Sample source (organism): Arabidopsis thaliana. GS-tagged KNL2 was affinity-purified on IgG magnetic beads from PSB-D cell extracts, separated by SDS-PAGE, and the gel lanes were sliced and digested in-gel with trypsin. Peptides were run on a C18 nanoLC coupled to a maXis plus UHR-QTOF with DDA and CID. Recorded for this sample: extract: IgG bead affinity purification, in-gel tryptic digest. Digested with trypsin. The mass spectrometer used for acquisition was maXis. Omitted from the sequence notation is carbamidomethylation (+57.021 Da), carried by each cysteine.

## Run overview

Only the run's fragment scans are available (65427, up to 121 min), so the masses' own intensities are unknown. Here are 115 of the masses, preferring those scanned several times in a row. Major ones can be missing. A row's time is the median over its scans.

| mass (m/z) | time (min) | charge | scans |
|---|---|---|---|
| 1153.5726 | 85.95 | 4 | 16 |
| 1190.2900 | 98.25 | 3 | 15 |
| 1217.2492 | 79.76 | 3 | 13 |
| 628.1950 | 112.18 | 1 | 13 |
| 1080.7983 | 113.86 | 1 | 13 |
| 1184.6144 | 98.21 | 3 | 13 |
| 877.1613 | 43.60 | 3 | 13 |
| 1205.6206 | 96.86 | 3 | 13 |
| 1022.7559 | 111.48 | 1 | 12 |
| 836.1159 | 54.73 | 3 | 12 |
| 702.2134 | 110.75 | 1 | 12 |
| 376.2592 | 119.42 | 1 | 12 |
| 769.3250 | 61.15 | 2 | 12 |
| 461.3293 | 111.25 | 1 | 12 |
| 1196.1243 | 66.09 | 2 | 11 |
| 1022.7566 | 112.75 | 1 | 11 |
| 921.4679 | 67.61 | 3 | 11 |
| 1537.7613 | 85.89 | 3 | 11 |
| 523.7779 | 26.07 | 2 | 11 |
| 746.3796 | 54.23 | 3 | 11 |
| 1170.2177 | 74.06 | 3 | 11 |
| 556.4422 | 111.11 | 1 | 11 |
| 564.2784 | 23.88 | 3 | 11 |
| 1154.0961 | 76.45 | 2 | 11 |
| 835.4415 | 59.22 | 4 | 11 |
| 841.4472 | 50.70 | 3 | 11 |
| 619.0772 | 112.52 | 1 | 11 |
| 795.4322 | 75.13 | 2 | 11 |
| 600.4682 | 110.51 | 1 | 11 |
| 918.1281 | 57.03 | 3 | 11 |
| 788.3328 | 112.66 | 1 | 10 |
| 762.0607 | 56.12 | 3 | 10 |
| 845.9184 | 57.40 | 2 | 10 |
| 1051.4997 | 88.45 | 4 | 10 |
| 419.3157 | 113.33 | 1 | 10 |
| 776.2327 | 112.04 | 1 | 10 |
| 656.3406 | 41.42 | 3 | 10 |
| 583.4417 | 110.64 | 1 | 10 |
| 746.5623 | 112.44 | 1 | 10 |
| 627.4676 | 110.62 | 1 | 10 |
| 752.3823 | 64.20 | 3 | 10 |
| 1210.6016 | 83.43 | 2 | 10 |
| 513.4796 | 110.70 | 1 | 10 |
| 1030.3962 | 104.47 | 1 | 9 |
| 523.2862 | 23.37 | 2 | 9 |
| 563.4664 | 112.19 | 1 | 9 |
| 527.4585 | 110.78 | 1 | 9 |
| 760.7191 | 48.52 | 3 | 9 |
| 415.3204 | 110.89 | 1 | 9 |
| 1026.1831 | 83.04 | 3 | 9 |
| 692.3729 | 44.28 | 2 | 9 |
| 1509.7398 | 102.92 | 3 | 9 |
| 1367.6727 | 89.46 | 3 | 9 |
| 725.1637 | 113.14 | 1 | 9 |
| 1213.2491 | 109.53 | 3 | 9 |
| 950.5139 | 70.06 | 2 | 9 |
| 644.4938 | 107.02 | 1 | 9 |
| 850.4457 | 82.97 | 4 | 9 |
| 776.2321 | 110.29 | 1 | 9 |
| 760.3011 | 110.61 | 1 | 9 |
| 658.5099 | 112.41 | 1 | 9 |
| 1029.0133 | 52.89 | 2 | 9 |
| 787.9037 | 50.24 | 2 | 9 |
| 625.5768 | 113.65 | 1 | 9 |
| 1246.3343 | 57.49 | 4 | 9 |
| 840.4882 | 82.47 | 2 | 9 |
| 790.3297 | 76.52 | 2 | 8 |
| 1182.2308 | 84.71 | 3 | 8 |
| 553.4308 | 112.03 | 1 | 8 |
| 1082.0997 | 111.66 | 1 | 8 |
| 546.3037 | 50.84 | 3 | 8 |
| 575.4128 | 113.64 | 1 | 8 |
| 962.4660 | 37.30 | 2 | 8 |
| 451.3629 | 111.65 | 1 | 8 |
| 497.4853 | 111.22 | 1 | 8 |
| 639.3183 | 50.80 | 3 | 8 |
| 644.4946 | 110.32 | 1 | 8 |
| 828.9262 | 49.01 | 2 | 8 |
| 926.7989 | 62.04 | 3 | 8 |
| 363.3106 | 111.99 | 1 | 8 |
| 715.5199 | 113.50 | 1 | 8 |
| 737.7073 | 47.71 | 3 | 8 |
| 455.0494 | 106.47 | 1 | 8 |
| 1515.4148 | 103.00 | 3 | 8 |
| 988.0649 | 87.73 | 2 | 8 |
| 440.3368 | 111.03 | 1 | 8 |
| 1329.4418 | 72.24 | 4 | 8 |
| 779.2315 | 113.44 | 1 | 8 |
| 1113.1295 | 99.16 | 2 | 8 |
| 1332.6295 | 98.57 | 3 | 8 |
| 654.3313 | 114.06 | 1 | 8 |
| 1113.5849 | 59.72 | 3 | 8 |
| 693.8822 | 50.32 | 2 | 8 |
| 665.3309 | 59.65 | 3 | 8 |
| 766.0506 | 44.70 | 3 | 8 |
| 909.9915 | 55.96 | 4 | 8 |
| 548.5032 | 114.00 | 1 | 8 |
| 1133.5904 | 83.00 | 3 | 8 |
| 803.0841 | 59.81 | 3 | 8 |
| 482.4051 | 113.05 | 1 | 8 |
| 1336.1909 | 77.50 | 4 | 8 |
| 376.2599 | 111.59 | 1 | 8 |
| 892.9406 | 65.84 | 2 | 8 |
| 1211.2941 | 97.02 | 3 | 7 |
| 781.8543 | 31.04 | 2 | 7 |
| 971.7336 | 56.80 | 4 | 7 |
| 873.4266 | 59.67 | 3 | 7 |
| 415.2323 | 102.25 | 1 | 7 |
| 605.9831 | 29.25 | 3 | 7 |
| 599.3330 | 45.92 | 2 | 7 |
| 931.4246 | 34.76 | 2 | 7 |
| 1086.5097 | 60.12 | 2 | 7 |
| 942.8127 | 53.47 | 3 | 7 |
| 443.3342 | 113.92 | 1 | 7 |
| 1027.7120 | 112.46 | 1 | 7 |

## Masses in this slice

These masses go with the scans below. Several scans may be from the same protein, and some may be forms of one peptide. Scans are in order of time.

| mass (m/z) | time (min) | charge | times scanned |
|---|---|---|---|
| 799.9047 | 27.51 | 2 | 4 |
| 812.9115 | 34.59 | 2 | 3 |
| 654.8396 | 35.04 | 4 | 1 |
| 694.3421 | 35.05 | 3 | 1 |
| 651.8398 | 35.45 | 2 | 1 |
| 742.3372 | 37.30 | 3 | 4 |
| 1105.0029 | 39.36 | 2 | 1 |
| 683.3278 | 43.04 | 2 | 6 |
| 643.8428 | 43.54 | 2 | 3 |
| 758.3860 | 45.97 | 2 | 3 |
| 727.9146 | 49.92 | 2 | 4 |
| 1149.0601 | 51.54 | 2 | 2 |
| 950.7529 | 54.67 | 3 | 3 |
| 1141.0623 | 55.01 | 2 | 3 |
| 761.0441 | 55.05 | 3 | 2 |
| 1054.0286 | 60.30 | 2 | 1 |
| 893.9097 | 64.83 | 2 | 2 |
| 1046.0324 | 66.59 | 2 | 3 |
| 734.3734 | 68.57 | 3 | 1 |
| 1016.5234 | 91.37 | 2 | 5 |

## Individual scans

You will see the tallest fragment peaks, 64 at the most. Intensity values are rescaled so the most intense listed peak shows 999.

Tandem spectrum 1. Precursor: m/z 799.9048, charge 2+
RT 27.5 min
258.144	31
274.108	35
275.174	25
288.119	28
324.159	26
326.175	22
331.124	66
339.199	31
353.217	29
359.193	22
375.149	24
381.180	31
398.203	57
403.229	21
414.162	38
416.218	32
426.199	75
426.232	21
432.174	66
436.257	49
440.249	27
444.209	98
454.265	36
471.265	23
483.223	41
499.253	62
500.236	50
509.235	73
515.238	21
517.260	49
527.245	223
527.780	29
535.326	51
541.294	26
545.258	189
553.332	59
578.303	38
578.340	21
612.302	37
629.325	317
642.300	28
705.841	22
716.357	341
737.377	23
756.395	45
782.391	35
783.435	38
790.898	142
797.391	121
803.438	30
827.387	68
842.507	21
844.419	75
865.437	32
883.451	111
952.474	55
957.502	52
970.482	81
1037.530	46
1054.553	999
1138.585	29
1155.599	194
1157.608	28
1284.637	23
First choice: LGSGETPLQSPEQQK [99%]
From: Nuclear pore complex protein NUP1 (NUP1, Q9CAF4)
Fragment annotation:
258.144 → b3
275.174 → y2
288.119 → GET internal
331.124 → GSGE internal
375.149 → SGET internal
403.229 → y3
426.199 → b5-H2O
426.232 → PLQS internal
440.249 → TPLQ internal
444.209 → b5
483.223 → PEQQ internal
517.260 → a6
527.245 → b6-H2O
527.780 → y9++
545.258 → b6
578.303 → y10++
612.302 → y5-NH3
629.325 → y5
705.841 → y13-H2O++
716.357 → y6
737.377 → b8-H2O
790.898 → precursor-H2O++
827.387 → y7-NH3
844.419 → y7
865.437 → b9-H2O
883.451 → b9
952.474 → b10-H2O
957.502 → y8
970.482 → b10
1037.530 → y9-NH3
1054.553 → y9
1155.599 → y10
1284.637 → y11

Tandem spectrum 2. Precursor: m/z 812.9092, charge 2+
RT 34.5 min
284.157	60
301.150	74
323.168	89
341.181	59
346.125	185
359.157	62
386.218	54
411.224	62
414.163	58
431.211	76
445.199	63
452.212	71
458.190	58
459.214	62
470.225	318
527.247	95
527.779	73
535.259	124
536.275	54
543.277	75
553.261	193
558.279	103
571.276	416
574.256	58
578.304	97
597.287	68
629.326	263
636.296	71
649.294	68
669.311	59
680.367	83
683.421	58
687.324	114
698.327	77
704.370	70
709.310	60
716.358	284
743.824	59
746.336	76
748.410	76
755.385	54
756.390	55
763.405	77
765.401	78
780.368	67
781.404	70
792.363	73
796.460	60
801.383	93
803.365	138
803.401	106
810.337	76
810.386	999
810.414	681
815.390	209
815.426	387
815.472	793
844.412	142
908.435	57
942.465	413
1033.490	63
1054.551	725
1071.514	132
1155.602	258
Against scan 1, the neutral mass is about 26.01 Da heavier. Shared peaks include scan 1's y5, y6, y7, y9, y9++, y10 and y10++. Moved by the same mass: scan 1's b3 to 284.157, b5 to 470.225, b6 to 571.276.
First choice: [+26.0157]-LGSGETPLQSPEQQK [80%]
From: Nuclear pore complex protein NUP1 (NUP1, Q9CAF4), if the peptide is right
Fragment annotation:
284.157 → b3
323.168 → b4-H2O
341.181 → b4
452.212 → b5-H2O
470.225 → b5
527.779 → y9++
543.277 → a6
553.261 → b6-H2O
571.276 → b6
578.304 → y10++
629.326 → y5
716.358 → y6
763.405 → b8-H2O
781.404 → b8
844.412 → y7
1054.551 → y9
1155.602 → y10

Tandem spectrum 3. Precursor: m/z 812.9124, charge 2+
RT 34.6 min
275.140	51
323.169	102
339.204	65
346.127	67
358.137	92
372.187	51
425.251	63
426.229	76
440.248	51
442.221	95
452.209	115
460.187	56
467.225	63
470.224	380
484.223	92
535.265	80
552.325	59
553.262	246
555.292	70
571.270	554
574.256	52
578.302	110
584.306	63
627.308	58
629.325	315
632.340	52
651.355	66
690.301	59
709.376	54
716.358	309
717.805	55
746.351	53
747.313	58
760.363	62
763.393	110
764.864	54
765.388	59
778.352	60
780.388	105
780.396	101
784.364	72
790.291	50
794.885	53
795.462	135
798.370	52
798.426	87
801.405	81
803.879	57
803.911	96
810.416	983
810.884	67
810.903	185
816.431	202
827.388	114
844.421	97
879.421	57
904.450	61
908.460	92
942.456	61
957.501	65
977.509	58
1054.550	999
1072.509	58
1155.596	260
First choice: [+26.0157]-LGSGETPLQSPEQQK [40%]
From: Nuclear pore complex protein NUP1 (NUP1, Q9CAF4), if the peptide is right
Fragment annotation:
323.169 → b4-H2O
339.204 → PLQ internal
440.248 → TPLQ internal
452.209 → b5-H2O
470.224 → b5
553.262 → b6-H2O
571.270 → b6
578.302 → y10++
629.325 → y5
716.358 → y6
763.393 → b8-H2O
803.911 → precursor-H2O++
827.388 → y7-NH3
844.421 → y7
957.501 → y8
1054.550 → y9
1155.596 → y10

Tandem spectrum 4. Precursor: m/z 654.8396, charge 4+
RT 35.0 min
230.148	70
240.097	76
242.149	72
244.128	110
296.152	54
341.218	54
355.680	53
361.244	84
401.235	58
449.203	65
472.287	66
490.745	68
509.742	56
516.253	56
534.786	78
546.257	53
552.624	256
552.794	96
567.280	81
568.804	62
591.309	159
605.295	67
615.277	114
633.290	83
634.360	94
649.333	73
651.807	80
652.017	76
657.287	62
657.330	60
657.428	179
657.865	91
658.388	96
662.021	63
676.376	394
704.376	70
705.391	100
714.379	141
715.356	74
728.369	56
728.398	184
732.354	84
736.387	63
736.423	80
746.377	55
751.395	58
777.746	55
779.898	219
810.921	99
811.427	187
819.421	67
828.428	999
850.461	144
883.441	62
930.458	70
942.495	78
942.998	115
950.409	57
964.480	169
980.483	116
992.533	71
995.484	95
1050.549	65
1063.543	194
First choice: SPTM[+15.9949]SLVTKPSGQRPLEN[+0.9840]GFVTPR [85%]
From: Nuclear pore complex protein NUP1 (NUP1, Q9CAF4)
Fragment annotation:
230.148 → TK internal
449.203 → TM[+15.9949]SL internal
472.287 → y4
546.257 → PTM[+15.9949]SL internal
552.624 → y15+++
605.295 → a6
615.277 → b6-H2O
633.290 → b6
657.330 → b13-NH3++
662.021 → y18+++
676.376 → y6
732.354 → b7
736.387 → y13++
777.746 → y21+++
779.898 → y14++
811.427 → y22+++
819.421 → y15-H2O++
828.428 → y15++
942.998 → y17++
992.533 → y18++

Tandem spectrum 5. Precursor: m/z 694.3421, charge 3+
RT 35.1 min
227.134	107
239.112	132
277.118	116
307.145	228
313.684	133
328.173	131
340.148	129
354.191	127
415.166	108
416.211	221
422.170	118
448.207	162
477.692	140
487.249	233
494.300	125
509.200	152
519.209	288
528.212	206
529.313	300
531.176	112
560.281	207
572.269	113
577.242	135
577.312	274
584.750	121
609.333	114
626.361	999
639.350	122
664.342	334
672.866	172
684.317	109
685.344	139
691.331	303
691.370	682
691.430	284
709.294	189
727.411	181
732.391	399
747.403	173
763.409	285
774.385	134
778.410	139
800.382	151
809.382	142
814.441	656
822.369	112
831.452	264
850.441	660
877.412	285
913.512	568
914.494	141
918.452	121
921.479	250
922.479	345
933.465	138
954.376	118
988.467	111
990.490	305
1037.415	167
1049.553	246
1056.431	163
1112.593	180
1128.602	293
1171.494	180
First choice: THPDNGSMNTLVSTPPGSLR [99%]
From: Nuclear pore complex protein NUP1 (NUP1, Q9CAF4)
Fragment annotation:
239.112 → b2
313.684 → y6++
477.692 → b9++
519.209 → b10-H2O++
528.212 → b10++
529.313 → y5
584.750 → b11++
609.333 → y6-NH3
626.361 → y6
709.294 → b7
727.411 → y7
814.441 → y8
913.512 → y9
954.376 → b9
990.490 → y19++
1037.415 → b10-H2O

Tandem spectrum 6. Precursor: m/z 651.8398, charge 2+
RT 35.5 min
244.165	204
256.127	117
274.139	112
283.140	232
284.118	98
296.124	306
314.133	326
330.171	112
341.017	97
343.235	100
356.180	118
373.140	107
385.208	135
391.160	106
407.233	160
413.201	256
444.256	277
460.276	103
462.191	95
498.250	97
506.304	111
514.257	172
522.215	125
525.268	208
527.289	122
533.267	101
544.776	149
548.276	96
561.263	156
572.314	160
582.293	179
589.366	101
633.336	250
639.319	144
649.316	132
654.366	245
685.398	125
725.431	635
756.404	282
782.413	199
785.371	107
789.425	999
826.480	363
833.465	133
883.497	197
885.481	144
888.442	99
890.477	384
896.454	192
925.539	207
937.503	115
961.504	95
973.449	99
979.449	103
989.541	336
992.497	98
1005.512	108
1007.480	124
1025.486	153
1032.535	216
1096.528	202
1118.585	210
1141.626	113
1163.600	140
First choice: PSEVTPSM[+15.9949]LGLR [85%]
From: Nuclear pore complex protein NUP1 (NUP1, Q9CAF4)
Fragment annotation:
296.124 → b3-H2O
314.133 → b3
385.208 → a4
413.201 → b4
725.431 → y7-CH4SO
789.425 → y7
826.480 → y8-CH4SO
890.477 → y8
925.539 → y9-CH4SO
989.541 → y9
1118.585 → y10

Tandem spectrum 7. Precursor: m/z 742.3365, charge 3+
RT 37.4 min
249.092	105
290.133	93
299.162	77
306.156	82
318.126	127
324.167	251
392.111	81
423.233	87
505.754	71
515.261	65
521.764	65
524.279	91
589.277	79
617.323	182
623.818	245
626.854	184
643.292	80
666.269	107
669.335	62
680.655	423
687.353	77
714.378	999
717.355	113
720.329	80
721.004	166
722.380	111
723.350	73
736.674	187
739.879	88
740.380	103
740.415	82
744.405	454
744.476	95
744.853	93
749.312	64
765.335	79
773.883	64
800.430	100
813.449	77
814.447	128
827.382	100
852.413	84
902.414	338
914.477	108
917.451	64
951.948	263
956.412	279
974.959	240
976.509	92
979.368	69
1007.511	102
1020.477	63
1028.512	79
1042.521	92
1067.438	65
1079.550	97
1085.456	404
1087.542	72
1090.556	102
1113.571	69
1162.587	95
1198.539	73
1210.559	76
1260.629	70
First choice: M[+15.9949]EDTNASVDPPKDGFTDLEK [60%]
From: Nuclear pore complex protein NUP1 (NUP1, Q9CAF4), if the peptide is right
Fragment annotation:
249.092 → a2
392.111 → b3
623.818 → y11++
721.004 → precursor-CH4SO+++
917.451 → y17++
974.959 → y18++
979.368 → b9

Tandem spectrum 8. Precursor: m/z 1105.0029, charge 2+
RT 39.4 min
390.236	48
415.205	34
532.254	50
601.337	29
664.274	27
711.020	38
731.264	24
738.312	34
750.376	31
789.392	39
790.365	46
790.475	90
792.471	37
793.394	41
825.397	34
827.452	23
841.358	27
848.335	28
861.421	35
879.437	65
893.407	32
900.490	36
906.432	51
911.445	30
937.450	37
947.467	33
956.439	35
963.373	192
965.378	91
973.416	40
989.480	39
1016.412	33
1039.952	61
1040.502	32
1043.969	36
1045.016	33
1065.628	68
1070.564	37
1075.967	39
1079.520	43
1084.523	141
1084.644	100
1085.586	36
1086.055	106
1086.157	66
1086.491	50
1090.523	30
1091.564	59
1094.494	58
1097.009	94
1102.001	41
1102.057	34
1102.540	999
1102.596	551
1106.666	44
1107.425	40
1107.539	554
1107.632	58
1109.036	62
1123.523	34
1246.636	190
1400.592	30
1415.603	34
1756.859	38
First choice: MEDTNASVDPPKDGFTDLEK [60%]
From: Nuclear pore complex protein NUP1 (NUP1, Q9CAF4), if the peptide is right
Fragment annotation:
731.264 → b7-H2O
848.335 → b8
906.432 → y8-H2O
963.373 → b9
1246.636 → y11
1400.592 → b13

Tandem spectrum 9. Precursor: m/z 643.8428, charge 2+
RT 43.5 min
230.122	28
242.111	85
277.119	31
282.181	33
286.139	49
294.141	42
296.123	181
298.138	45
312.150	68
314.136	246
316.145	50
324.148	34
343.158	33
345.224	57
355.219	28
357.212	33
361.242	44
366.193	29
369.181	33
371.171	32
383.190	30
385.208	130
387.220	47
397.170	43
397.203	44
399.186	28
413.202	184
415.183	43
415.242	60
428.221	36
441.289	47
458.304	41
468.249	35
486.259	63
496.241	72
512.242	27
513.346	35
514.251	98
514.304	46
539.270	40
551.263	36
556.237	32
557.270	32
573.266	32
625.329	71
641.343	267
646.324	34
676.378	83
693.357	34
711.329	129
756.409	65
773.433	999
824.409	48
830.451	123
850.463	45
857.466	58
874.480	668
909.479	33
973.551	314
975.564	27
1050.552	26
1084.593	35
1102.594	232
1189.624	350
Compared with scan 6, this peptide measures about 15.99 Da lighter. The peaks in common include scan 6's b3 and b4. Shifted by that mass: that scan's y7 to 773.433, y8 to 874.480, y9 to 973.551, y10 to 1102.594.
First choice: PSEVTPSMLGLR [99%]
From: Nuclear pore complex protein NUP1 (NUP1, Q9CAF4)
Fragment annotation:
286.139 → a3
296.123 → b3-H2O
314.136 → b3
345.224 → y3
385.208 → a4
387.220 → y7++
413.202 → b4
458.304 → y4
486.259 → a5
496.241 → b5-H2O
514.251 → b5
676.378 → y6
756.409 → y7-NH3
773.433 → y7
874.480 → y8
973.551 → y9
1084.593 → y10-H2O
1102.594 → y10
1189.624 → y11

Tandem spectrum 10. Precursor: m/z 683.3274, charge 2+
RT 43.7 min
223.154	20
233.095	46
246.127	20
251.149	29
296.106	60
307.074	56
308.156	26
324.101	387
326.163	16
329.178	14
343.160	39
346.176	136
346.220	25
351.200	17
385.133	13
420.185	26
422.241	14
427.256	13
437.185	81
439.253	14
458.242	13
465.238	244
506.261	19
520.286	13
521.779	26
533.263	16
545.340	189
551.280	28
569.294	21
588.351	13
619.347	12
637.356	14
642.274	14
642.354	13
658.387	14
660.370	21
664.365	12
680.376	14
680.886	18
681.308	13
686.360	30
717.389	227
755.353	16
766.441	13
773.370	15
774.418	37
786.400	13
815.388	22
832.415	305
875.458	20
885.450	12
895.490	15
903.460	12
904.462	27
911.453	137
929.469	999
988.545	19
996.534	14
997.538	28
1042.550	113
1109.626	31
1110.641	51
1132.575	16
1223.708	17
First choice: not identified

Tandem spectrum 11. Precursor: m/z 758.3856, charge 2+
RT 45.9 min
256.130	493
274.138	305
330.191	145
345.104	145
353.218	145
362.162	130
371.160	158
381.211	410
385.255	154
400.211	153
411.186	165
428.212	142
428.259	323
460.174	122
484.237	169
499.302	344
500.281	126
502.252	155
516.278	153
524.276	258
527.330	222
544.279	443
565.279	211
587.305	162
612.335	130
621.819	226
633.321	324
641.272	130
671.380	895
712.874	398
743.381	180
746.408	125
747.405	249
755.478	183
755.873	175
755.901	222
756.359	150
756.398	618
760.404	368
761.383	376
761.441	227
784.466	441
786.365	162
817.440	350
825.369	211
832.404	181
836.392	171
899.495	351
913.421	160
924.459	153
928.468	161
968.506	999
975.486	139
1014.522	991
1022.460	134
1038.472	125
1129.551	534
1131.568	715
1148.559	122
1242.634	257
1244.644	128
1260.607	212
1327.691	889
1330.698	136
First choice: SSVLDN[+0.9840]DIGSVGPVR [99%]
From: Nuclear pore complex protein NUP1 (NUP1, Q9CAF4)
Fragment annotation:
256.130 → b3-H2O
274.138 → b3
353.218 → VGPV internal
428.259 → y4
484.237 → b5-H2O
502.252 → b5
527.330 → y5
565.279 → y11++
621.819 → y12++
671.380 → y7
784.466 → y8
899.495 → y9
1014.522 → y10
1129.551 → y11
1242.634 → y12

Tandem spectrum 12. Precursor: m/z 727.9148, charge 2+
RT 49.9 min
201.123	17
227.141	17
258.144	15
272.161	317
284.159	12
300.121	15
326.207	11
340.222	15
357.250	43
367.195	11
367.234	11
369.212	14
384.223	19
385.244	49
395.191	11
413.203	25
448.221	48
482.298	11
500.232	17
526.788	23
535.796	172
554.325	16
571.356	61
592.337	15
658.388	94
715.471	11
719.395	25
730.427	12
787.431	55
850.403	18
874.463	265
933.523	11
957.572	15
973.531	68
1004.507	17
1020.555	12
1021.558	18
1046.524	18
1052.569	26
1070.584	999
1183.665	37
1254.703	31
First choice: SLALPVSESPLSVR [99%]
From: Nuclear pore complex protein NUP1 (NUP1, Q9CAF4)
Fragment annotation:
201.123 → b2
272.161 → b3
284.159 → PVS internal
357.250 → a4
367.234 → b4-H2O
385.244 → b4
413.203 → PVSE internal
482.298 → b5
500.232 → PVSES internal
526.788 → y10-H2O++
535.796 → y10++
554.325 → y5-NH3
571.356 → y5
592.337 → y11++
658.388 → y6
719.395 → precursor-NH3++
787.431 → y7
874.463 → y8
973.531 → y9
1052.569 → y10-H2O
1070.584 → y10
1183.665 → y11
1254.703 → y12

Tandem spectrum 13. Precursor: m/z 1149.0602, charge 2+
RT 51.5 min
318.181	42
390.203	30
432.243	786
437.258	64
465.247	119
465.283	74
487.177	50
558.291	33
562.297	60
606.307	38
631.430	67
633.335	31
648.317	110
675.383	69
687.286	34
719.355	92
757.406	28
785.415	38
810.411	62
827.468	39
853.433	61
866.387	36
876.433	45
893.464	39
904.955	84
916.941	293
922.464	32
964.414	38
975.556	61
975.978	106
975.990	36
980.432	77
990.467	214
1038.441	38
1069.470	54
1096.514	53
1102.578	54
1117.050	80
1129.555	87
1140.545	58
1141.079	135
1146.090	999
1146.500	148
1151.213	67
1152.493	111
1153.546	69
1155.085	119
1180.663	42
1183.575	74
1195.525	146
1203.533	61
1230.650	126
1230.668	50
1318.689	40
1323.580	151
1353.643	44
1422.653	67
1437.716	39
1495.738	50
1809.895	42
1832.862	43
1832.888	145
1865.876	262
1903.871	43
First choice: FVAFPIEAVQQSNM[+15.9949]ASEPTSK [99%]
From: Nuclear pore complex protein NUP1 (NUP1, Q9CAF4)
Fragment annotation:
318.181 → b3
432.243 → y4
465.247 → b4
562.297 → b5
648.317 → y6
675.383 → b6
719.355 → y7
866.387 → y8
916.941 → y17++
980.432 → y9
990.467 → y18++
1102.578 → b10
1117.050 → precursor-CH4SO++
1140.545 → precursor-NH3++
1195.525 → y11
1230.650 → b11
1323.580 → y12
1422.653 → y13
1832.862 → y17
1865.876 → b17

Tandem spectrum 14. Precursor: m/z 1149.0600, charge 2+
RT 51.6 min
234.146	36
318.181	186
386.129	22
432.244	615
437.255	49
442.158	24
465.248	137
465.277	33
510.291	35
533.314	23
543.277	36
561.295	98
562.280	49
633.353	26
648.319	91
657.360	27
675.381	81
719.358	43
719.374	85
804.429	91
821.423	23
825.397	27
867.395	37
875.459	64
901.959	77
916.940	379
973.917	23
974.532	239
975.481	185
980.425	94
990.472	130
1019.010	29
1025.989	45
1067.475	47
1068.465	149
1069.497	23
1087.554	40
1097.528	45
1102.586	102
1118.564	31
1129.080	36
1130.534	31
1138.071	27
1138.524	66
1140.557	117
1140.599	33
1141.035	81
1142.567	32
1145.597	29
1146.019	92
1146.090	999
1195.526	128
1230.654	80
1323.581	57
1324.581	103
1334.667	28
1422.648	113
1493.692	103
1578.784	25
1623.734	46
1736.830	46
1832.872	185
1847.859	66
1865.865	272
The same precursor as scan 13 and at about the same time. Recurring here: scan 13's y7, y9, y11, y12, y13, y17, y17++ and y18++.
First choice: FVAFPIEAVQQSNM[+15.9949]ASEPTSK [99%]
From: Nuclear pore complex protein NUP1 (NUP1, Q9CAF4)
Fragment annotation:
234.146 → y2
318.181 → b3
432.244 → y4
437.255 → a4
465.248 → b4
510.291 → PIEAV internal
543.277 → y5-H2O
561.295 → y5
648.319 → y6
675.381 → b6
719.358 → y7
804.429 → b7
875.459 → b8
916.940 → y17++
974.532 → b9
980.425 → y9
990.472 → y18++
1025.989 → y19++
1067.475 → y10
1102.586 → b10
1140.557 → precursor-NH3++
1195.526 → y11
1230.654 → b11
1323.581 → y12
1422.648 → y13
1493.692 → y14
1578.784 → b14
1736.830 → b16
1832.872 → y17
1847.859 → b17-H2O
1865.865 → b17

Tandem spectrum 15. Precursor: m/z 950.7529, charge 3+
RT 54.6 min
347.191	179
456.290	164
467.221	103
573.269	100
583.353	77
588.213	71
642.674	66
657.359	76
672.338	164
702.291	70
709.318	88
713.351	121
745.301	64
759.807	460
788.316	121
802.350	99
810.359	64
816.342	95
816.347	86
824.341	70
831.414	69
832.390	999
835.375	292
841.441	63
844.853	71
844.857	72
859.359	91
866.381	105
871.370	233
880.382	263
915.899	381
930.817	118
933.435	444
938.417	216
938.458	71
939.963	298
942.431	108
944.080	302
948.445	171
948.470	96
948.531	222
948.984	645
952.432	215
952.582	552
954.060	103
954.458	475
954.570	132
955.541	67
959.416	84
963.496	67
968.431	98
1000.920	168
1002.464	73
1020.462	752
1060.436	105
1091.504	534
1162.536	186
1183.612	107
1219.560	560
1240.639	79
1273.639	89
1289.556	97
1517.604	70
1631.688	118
First choice: MSAHEDFLELDDDLGAASTPCEVAEK [90%]
From: Nuclear pore complex protein NUP1 (NUP1, Q9CAF4)
Fragment annotation:
347.191 → y3
467.221 → y8++
702.291 → b12++
759.807 → b13++
816.347 → b14++
832.390 → y7
844.857 → b15++
871.370 → b16-H2O++
880.382 → b16++
915.899 → b17++
933.435 → y8
959.416 → b18++
1000.920 → b19-H2O++
1002.464 → y9-H2O
1020.462 → y9
1060.436 → b9
1091.504 → y10
1162.536 → y11
1219.560 → y12
1631.688 → b14

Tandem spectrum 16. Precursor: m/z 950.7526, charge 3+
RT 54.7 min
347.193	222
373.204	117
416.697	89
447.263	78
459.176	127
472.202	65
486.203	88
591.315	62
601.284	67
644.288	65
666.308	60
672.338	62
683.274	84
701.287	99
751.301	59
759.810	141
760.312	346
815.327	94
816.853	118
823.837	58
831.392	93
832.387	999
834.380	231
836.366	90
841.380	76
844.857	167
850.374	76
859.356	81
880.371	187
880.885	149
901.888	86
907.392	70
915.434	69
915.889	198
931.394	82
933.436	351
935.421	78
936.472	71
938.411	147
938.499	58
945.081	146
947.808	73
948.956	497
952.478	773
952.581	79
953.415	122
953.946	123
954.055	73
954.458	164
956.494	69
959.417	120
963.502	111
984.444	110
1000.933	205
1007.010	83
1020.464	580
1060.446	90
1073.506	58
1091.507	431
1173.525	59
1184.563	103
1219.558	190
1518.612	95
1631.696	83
The same precursor as scan 15 and at about the same time. Recurring here: scan 15's b17++, b18++, y3, y7, y8, y9, y10 and y12.
First choice: MSAHEDFLELDDDLGAASTPCEVAEK [90%]
From: Nuclear pore complex protein NUP1 (NUP1, Q9CAF4)
Fragment annotation:
347.193 → y3
416.697 → y7++
486.203 → PCEV internal
601.284 → y12-H2O++
759.810 → b13++
832.387 → y7
844.857 → b15++
880.371 → b16++
915.434 → y8-H2O
915.889 → b17++
931.394 → b8
933.436 → y8
945.081 → precursor-NH3+++
959.417 → b18++
1000.933 → b19-H2O++
1020.464 → y9
1060.446 → b9
1073.506 → y10-H2O
1091.507 → y10
1173.525 → b10
1219.558 → y12
1518.612 → b13
1631.696 → b14

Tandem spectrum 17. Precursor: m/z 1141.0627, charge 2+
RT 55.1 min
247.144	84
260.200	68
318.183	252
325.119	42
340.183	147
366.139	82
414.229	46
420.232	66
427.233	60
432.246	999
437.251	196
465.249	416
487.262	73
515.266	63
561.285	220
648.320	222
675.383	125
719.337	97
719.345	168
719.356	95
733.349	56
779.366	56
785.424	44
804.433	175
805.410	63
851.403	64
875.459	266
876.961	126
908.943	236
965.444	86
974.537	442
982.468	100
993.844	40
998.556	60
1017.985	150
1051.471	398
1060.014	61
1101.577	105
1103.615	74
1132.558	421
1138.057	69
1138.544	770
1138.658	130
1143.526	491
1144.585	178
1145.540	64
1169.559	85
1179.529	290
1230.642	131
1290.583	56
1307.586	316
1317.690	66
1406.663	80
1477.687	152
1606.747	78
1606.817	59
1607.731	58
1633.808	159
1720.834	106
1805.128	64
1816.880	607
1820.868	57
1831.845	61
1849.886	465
Compared with scan 14, the neutral mass is about 15.99 Da lighter. Recurring here: scan 14's b7, b8, b9, b11, y4, y5, y6 and y7. Shifted by that mass: that scan's b16 to 1720.834, b17 to 1849.886, y10 to 1051.471, y11 to 1179.529, y12 to 1307.586.
First choice: FVAFPIEAVQQSNMASEPTSK [99%]
From: Nuclear pore complex protein NUP1 (NUP1, Q9CAF4)
Fragment annotation:
247.144 → b2
318.183 → b3
414.229 → y4-H2O
427.233 → AVQQ internal
432.246 → y4
437.251 → a4
465.249 → b4
561.285 → y5
648.320 → y6
675.383 → b6
719.356 → y7
804.433 → b7
851.403 → y16-H2O++
875.459 → b8
908.943 → y17++
974.537 → b9
982.468 → y18++
1017.985 → y19++
1051.471 → y10
1132.558 → precursor-NH3++
1179.529 → y11
1230.642 → b11
1290.583 → y12-NH3
1307.586 → y12
1317.690 → b12
1406.663 → y13
1477.687 → y14
1606.747 → y15
1633.808 → b15
1720.834 → b16
1816.880 → y17
1831.845 → b17-H2O
1849.886 → b17

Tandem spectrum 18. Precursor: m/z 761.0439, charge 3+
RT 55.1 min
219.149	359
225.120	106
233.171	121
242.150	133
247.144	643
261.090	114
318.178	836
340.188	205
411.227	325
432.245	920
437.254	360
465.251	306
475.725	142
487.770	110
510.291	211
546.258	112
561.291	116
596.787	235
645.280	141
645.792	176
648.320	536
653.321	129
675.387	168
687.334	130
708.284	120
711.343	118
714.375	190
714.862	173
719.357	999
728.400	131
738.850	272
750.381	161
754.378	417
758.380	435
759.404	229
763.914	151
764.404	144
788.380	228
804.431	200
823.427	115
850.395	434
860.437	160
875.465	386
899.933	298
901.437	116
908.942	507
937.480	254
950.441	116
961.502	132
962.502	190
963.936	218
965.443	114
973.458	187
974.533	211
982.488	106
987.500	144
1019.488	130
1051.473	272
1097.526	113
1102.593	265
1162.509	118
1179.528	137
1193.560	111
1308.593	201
The same neutral mass as scan 17, at another charge and at about the same time. The peaks in common include that scan's b9, y4, y5, y6, y7, y10, y11 and y17++.
First choice: FVAFPIEAVQQSNMASEPTSK [99%]
From: Nuclear pore complex protein NUP1 (NUP1, Q9CAF4)
Fragment annotation:
219.149 → a2
247.144 → b2
318.178 → b3
340.188 → PIE internal
411.227 → PIEA internal
432.245 → y4
437.254 → a4
465.251 → b4
510.291 → PIEAV internal
561.291 → y5
645.792 → y12-NH3++
648.320 → y6
675.387 → b6
719.357 → y7
804.431 → b7
850.395 → y8
875.465 → b8
899.933 → y17-H2O++
908.942 → y17++
974.533 → b9
1051.473 → y10
1102.593 → b10
1162.509 → y11-NH3
1179.528 → y11

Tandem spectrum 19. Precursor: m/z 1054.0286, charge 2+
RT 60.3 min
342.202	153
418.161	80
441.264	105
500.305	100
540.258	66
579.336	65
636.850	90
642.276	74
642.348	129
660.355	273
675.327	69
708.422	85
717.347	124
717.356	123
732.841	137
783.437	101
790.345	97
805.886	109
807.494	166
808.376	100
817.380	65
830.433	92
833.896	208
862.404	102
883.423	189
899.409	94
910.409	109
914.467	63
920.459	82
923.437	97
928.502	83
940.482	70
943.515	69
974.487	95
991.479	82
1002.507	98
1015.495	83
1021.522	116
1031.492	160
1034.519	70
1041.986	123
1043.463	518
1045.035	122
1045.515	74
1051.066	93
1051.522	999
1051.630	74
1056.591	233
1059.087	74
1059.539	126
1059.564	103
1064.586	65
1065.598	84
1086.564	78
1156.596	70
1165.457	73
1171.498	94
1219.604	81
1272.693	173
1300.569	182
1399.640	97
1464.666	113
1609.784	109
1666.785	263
First choice: LDLVGPIVEQPEYNM[+15.9949]FAR [99%]
From: Probable voltage-gated potassium channel subunit beta (KAB1, O23016)
Fragment annotation:
342.202 → b3
441.264 → b4
540.258 → y4
642.276 → y10-NH3++
708.422 → b7
807.494 → b8
817.380 → y6
833.896 → y14++
883.423 → y15++
1043.463 → y8
1045.035 → precursor-H2O++
1045.515 → precursor-NH3++
1064.586 → b10
1065.598 → b10 M+1
1171.498 → y9
1272.693 → b12-H2O
1300.569 → y10
1399.640 → y11
1609.784 → y13
1666.785 → y14

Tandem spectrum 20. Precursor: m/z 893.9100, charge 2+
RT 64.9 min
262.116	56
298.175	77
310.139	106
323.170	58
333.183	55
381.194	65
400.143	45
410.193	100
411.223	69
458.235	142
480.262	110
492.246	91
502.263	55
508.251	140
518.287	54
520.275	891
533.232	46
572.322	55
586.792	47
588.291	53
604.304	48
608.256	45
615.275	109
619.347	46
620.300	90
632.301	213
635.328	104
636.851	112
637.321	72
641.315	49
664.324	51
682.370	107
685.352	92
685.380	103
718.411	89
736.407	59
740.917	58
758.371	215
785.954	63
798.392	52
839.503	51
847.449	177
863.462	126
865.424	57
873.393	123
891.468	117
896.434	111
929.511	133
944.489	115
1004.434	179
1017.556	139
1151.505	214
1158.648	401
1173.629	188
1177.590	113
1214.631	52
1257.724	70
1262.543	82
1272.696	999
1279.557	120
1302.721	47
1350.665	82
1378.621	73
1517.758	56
First choice: GFGFVQFMDPADAADAK [99%]
From: Serine/arginine-rich SC35-like splicing factor SCL33 (SCL33, Q9SEU4)
Fragment annotation:
262.116 → b3
333.183 → y3
480.262 → a5
508.251 → b5
758.371 → y8
873.393 → y9
1004.434 → y10
1151.505 → y11
1262.543 → y12-NH3
1279.557 → y12
1378.621 → y13

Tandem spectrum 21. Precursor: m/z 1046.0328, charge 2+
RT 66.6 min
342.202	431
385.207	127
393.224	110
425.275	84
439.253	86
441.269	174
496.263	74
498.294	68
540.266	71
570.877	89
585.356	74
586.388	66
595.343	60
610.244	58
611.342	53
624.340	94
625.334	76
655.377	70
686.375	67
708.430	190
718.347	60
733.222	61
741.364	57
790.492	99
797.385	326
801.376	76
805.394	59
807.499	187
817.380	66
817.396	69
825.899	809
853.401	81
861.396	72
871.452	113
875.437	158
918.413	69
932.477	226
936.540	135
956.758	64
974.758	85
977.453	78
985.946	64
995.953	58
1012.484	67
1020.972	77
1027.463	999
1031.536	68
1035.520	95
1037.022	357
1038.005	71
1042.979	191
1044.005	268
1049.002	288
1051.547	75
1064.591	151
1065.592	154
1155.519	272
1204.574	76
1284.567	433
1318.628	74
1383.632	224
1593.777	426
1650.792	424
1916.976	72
Against scan 19, the neutral mass is about 15.99 Da lighter. Shared peaks include that scan's b3, b4, b7, b8 and b10. Shifted by that mass: scan 19's y6 to 801.376, y8 to 1027.463, y9 to 1155.519, y10 to 1284.567, y11 to 1383.632.
First choice: LDLVGPIVEQPEYNMFAR [99%]
From: Probable voltage-gated potassium channel subunit beta (KAB1, O23016)
Fragment annotation:
342.202 → b3
385.207 → DLVG internal
393.224 → y3
439.253 → PIVE internal
441.269 → b4
498.294 → b5
595.343 → b6
708.430 → b7
797.385 → y13++
801.376 → y6
807.499 → b8
817.380 → y14-NH3++
825.899 → y14++
875.437 → y15++
936.540 → b9
1027.463 → y8
1037.022 → precursor-H2O++
1064.591 → b10
1065.592 → b10 M+1
1155.519 → y9
1284.567 → y10
1383.632 → y11
1593.777 → y13
1650.792 → y14
1916.976 → b17

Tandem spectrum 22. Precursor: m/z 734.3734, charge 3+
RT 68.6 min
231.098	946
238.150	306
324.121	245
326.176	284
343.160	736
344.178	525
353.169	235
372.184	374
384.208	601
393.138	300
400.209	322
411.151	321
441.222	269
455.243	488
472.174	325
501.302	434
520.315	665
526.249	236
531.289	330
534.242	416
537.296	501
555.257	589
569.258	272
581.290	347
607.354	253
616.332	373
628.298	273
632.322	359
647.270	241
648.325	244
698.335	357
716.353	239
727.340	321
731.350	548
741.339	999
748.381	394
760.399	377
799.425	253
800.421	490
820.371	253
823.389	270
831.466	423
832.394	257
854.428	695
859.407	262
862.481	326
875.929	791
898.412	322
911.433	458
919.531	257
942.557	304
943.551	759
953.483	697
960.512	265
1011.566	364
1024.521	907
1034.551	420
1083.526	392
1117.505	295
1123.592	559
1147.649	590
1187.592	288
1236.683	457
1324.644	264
First choice: no confident match

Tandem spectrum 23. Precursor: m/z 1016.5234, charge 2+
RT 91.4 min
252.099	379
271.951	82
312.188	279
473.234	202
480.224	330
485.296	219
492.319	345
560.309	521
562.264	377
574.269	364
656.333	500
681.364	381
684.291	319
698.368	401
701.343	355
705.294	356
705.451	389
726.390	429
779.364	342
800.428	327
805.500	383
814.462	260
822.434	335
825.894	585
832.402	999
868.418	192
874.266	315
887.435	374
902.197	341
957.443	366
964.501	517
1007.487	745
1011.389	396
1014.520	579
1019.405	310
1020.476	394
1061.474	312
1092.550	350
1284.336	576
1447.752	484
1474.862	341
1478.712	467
First choice: unknown

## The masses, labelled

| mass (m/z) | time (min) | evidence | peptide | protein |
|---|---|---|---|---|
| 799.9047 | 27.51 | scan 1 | LGSGETPLQSPEQQK | NUP1 |
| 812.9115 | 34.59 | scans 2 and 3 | [+26.0157]-LGSGETPLQSPEQQK (uncertain) | NUP1, if the peptide is right |
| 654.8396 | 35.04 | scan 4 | SPTM[+15.9949]SLVTKPSGQRPLEN[+0.9840]GFVTPR | NUP1 |
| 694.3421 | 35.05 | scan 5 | THPDNGSMNTLVSTPPGSLR | NUP1 |
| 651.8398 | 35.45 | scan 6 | PSEVTPSM[+15.9949]LGLR | NUP1 |
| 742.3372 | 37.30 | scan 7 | M[+15.9949]EDTNASVDPPKDGFTDLEK (uncertain) | NUP1, if the peptide is right |
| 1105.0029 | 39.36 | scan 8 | MEDTNASVDPPKDGFTDLEK (uncertain) | NUP1, if the peptide is right |
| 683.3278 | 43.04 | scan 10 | unknown | - |
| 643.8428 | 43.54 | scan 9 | PSEVTPSMLGLR | NUP1 |
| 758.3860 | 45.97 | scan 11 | SSVLDN[+0.9840]DIGSVGPVR | NUP1 |
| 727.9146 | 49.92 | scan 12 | SLALPVSESPLSVR | NUP1 |
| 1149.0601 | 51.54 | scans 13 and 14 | FVAFPIEAVQQSNM[+15.9949]ASEPTSK | NUP1 |
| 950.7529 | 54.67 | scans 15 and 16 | MSAHEDFLELDDDLGAASTPCEVAEK | NUP1 |
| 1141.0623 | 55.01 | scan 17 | FVAFPIEAVQQSNMASEPTSK | NUP1 |
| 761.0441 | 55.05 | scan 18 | FVAFPIEAVQQSNMASEPTSK | NUP1 |
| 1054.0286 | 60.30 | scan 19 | LDLVGPIVEQPEYNM[+15.9949]FAR | KAB1 |
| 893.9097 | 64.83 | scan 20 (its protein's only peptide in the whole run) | GFGFVQFMDPADAADAK | SCL33 (rests on one peptide) |
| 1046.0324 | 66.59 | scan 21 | LDLVGPIVEQPEYNMFAR | KAB1 |
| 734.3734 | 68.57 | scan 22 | unknown | - |
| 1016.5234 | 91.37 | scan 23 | unknown | - |

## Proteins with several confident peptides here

- Scans 1, 4, 5, 6, 9, 11, 12, 13, 14, 15, 16, 17 and 18: 8 peptides of Nuclear pore complex protein NUP1 (NUP1, Q9CAF4). These scans cover residues 86-100, 202-221, 242-253, 273-296, 351-365, 377-390, 546-571 and 624-644 of its 1309 residues. Scans 2, 3, 7 and 8 may belong here too.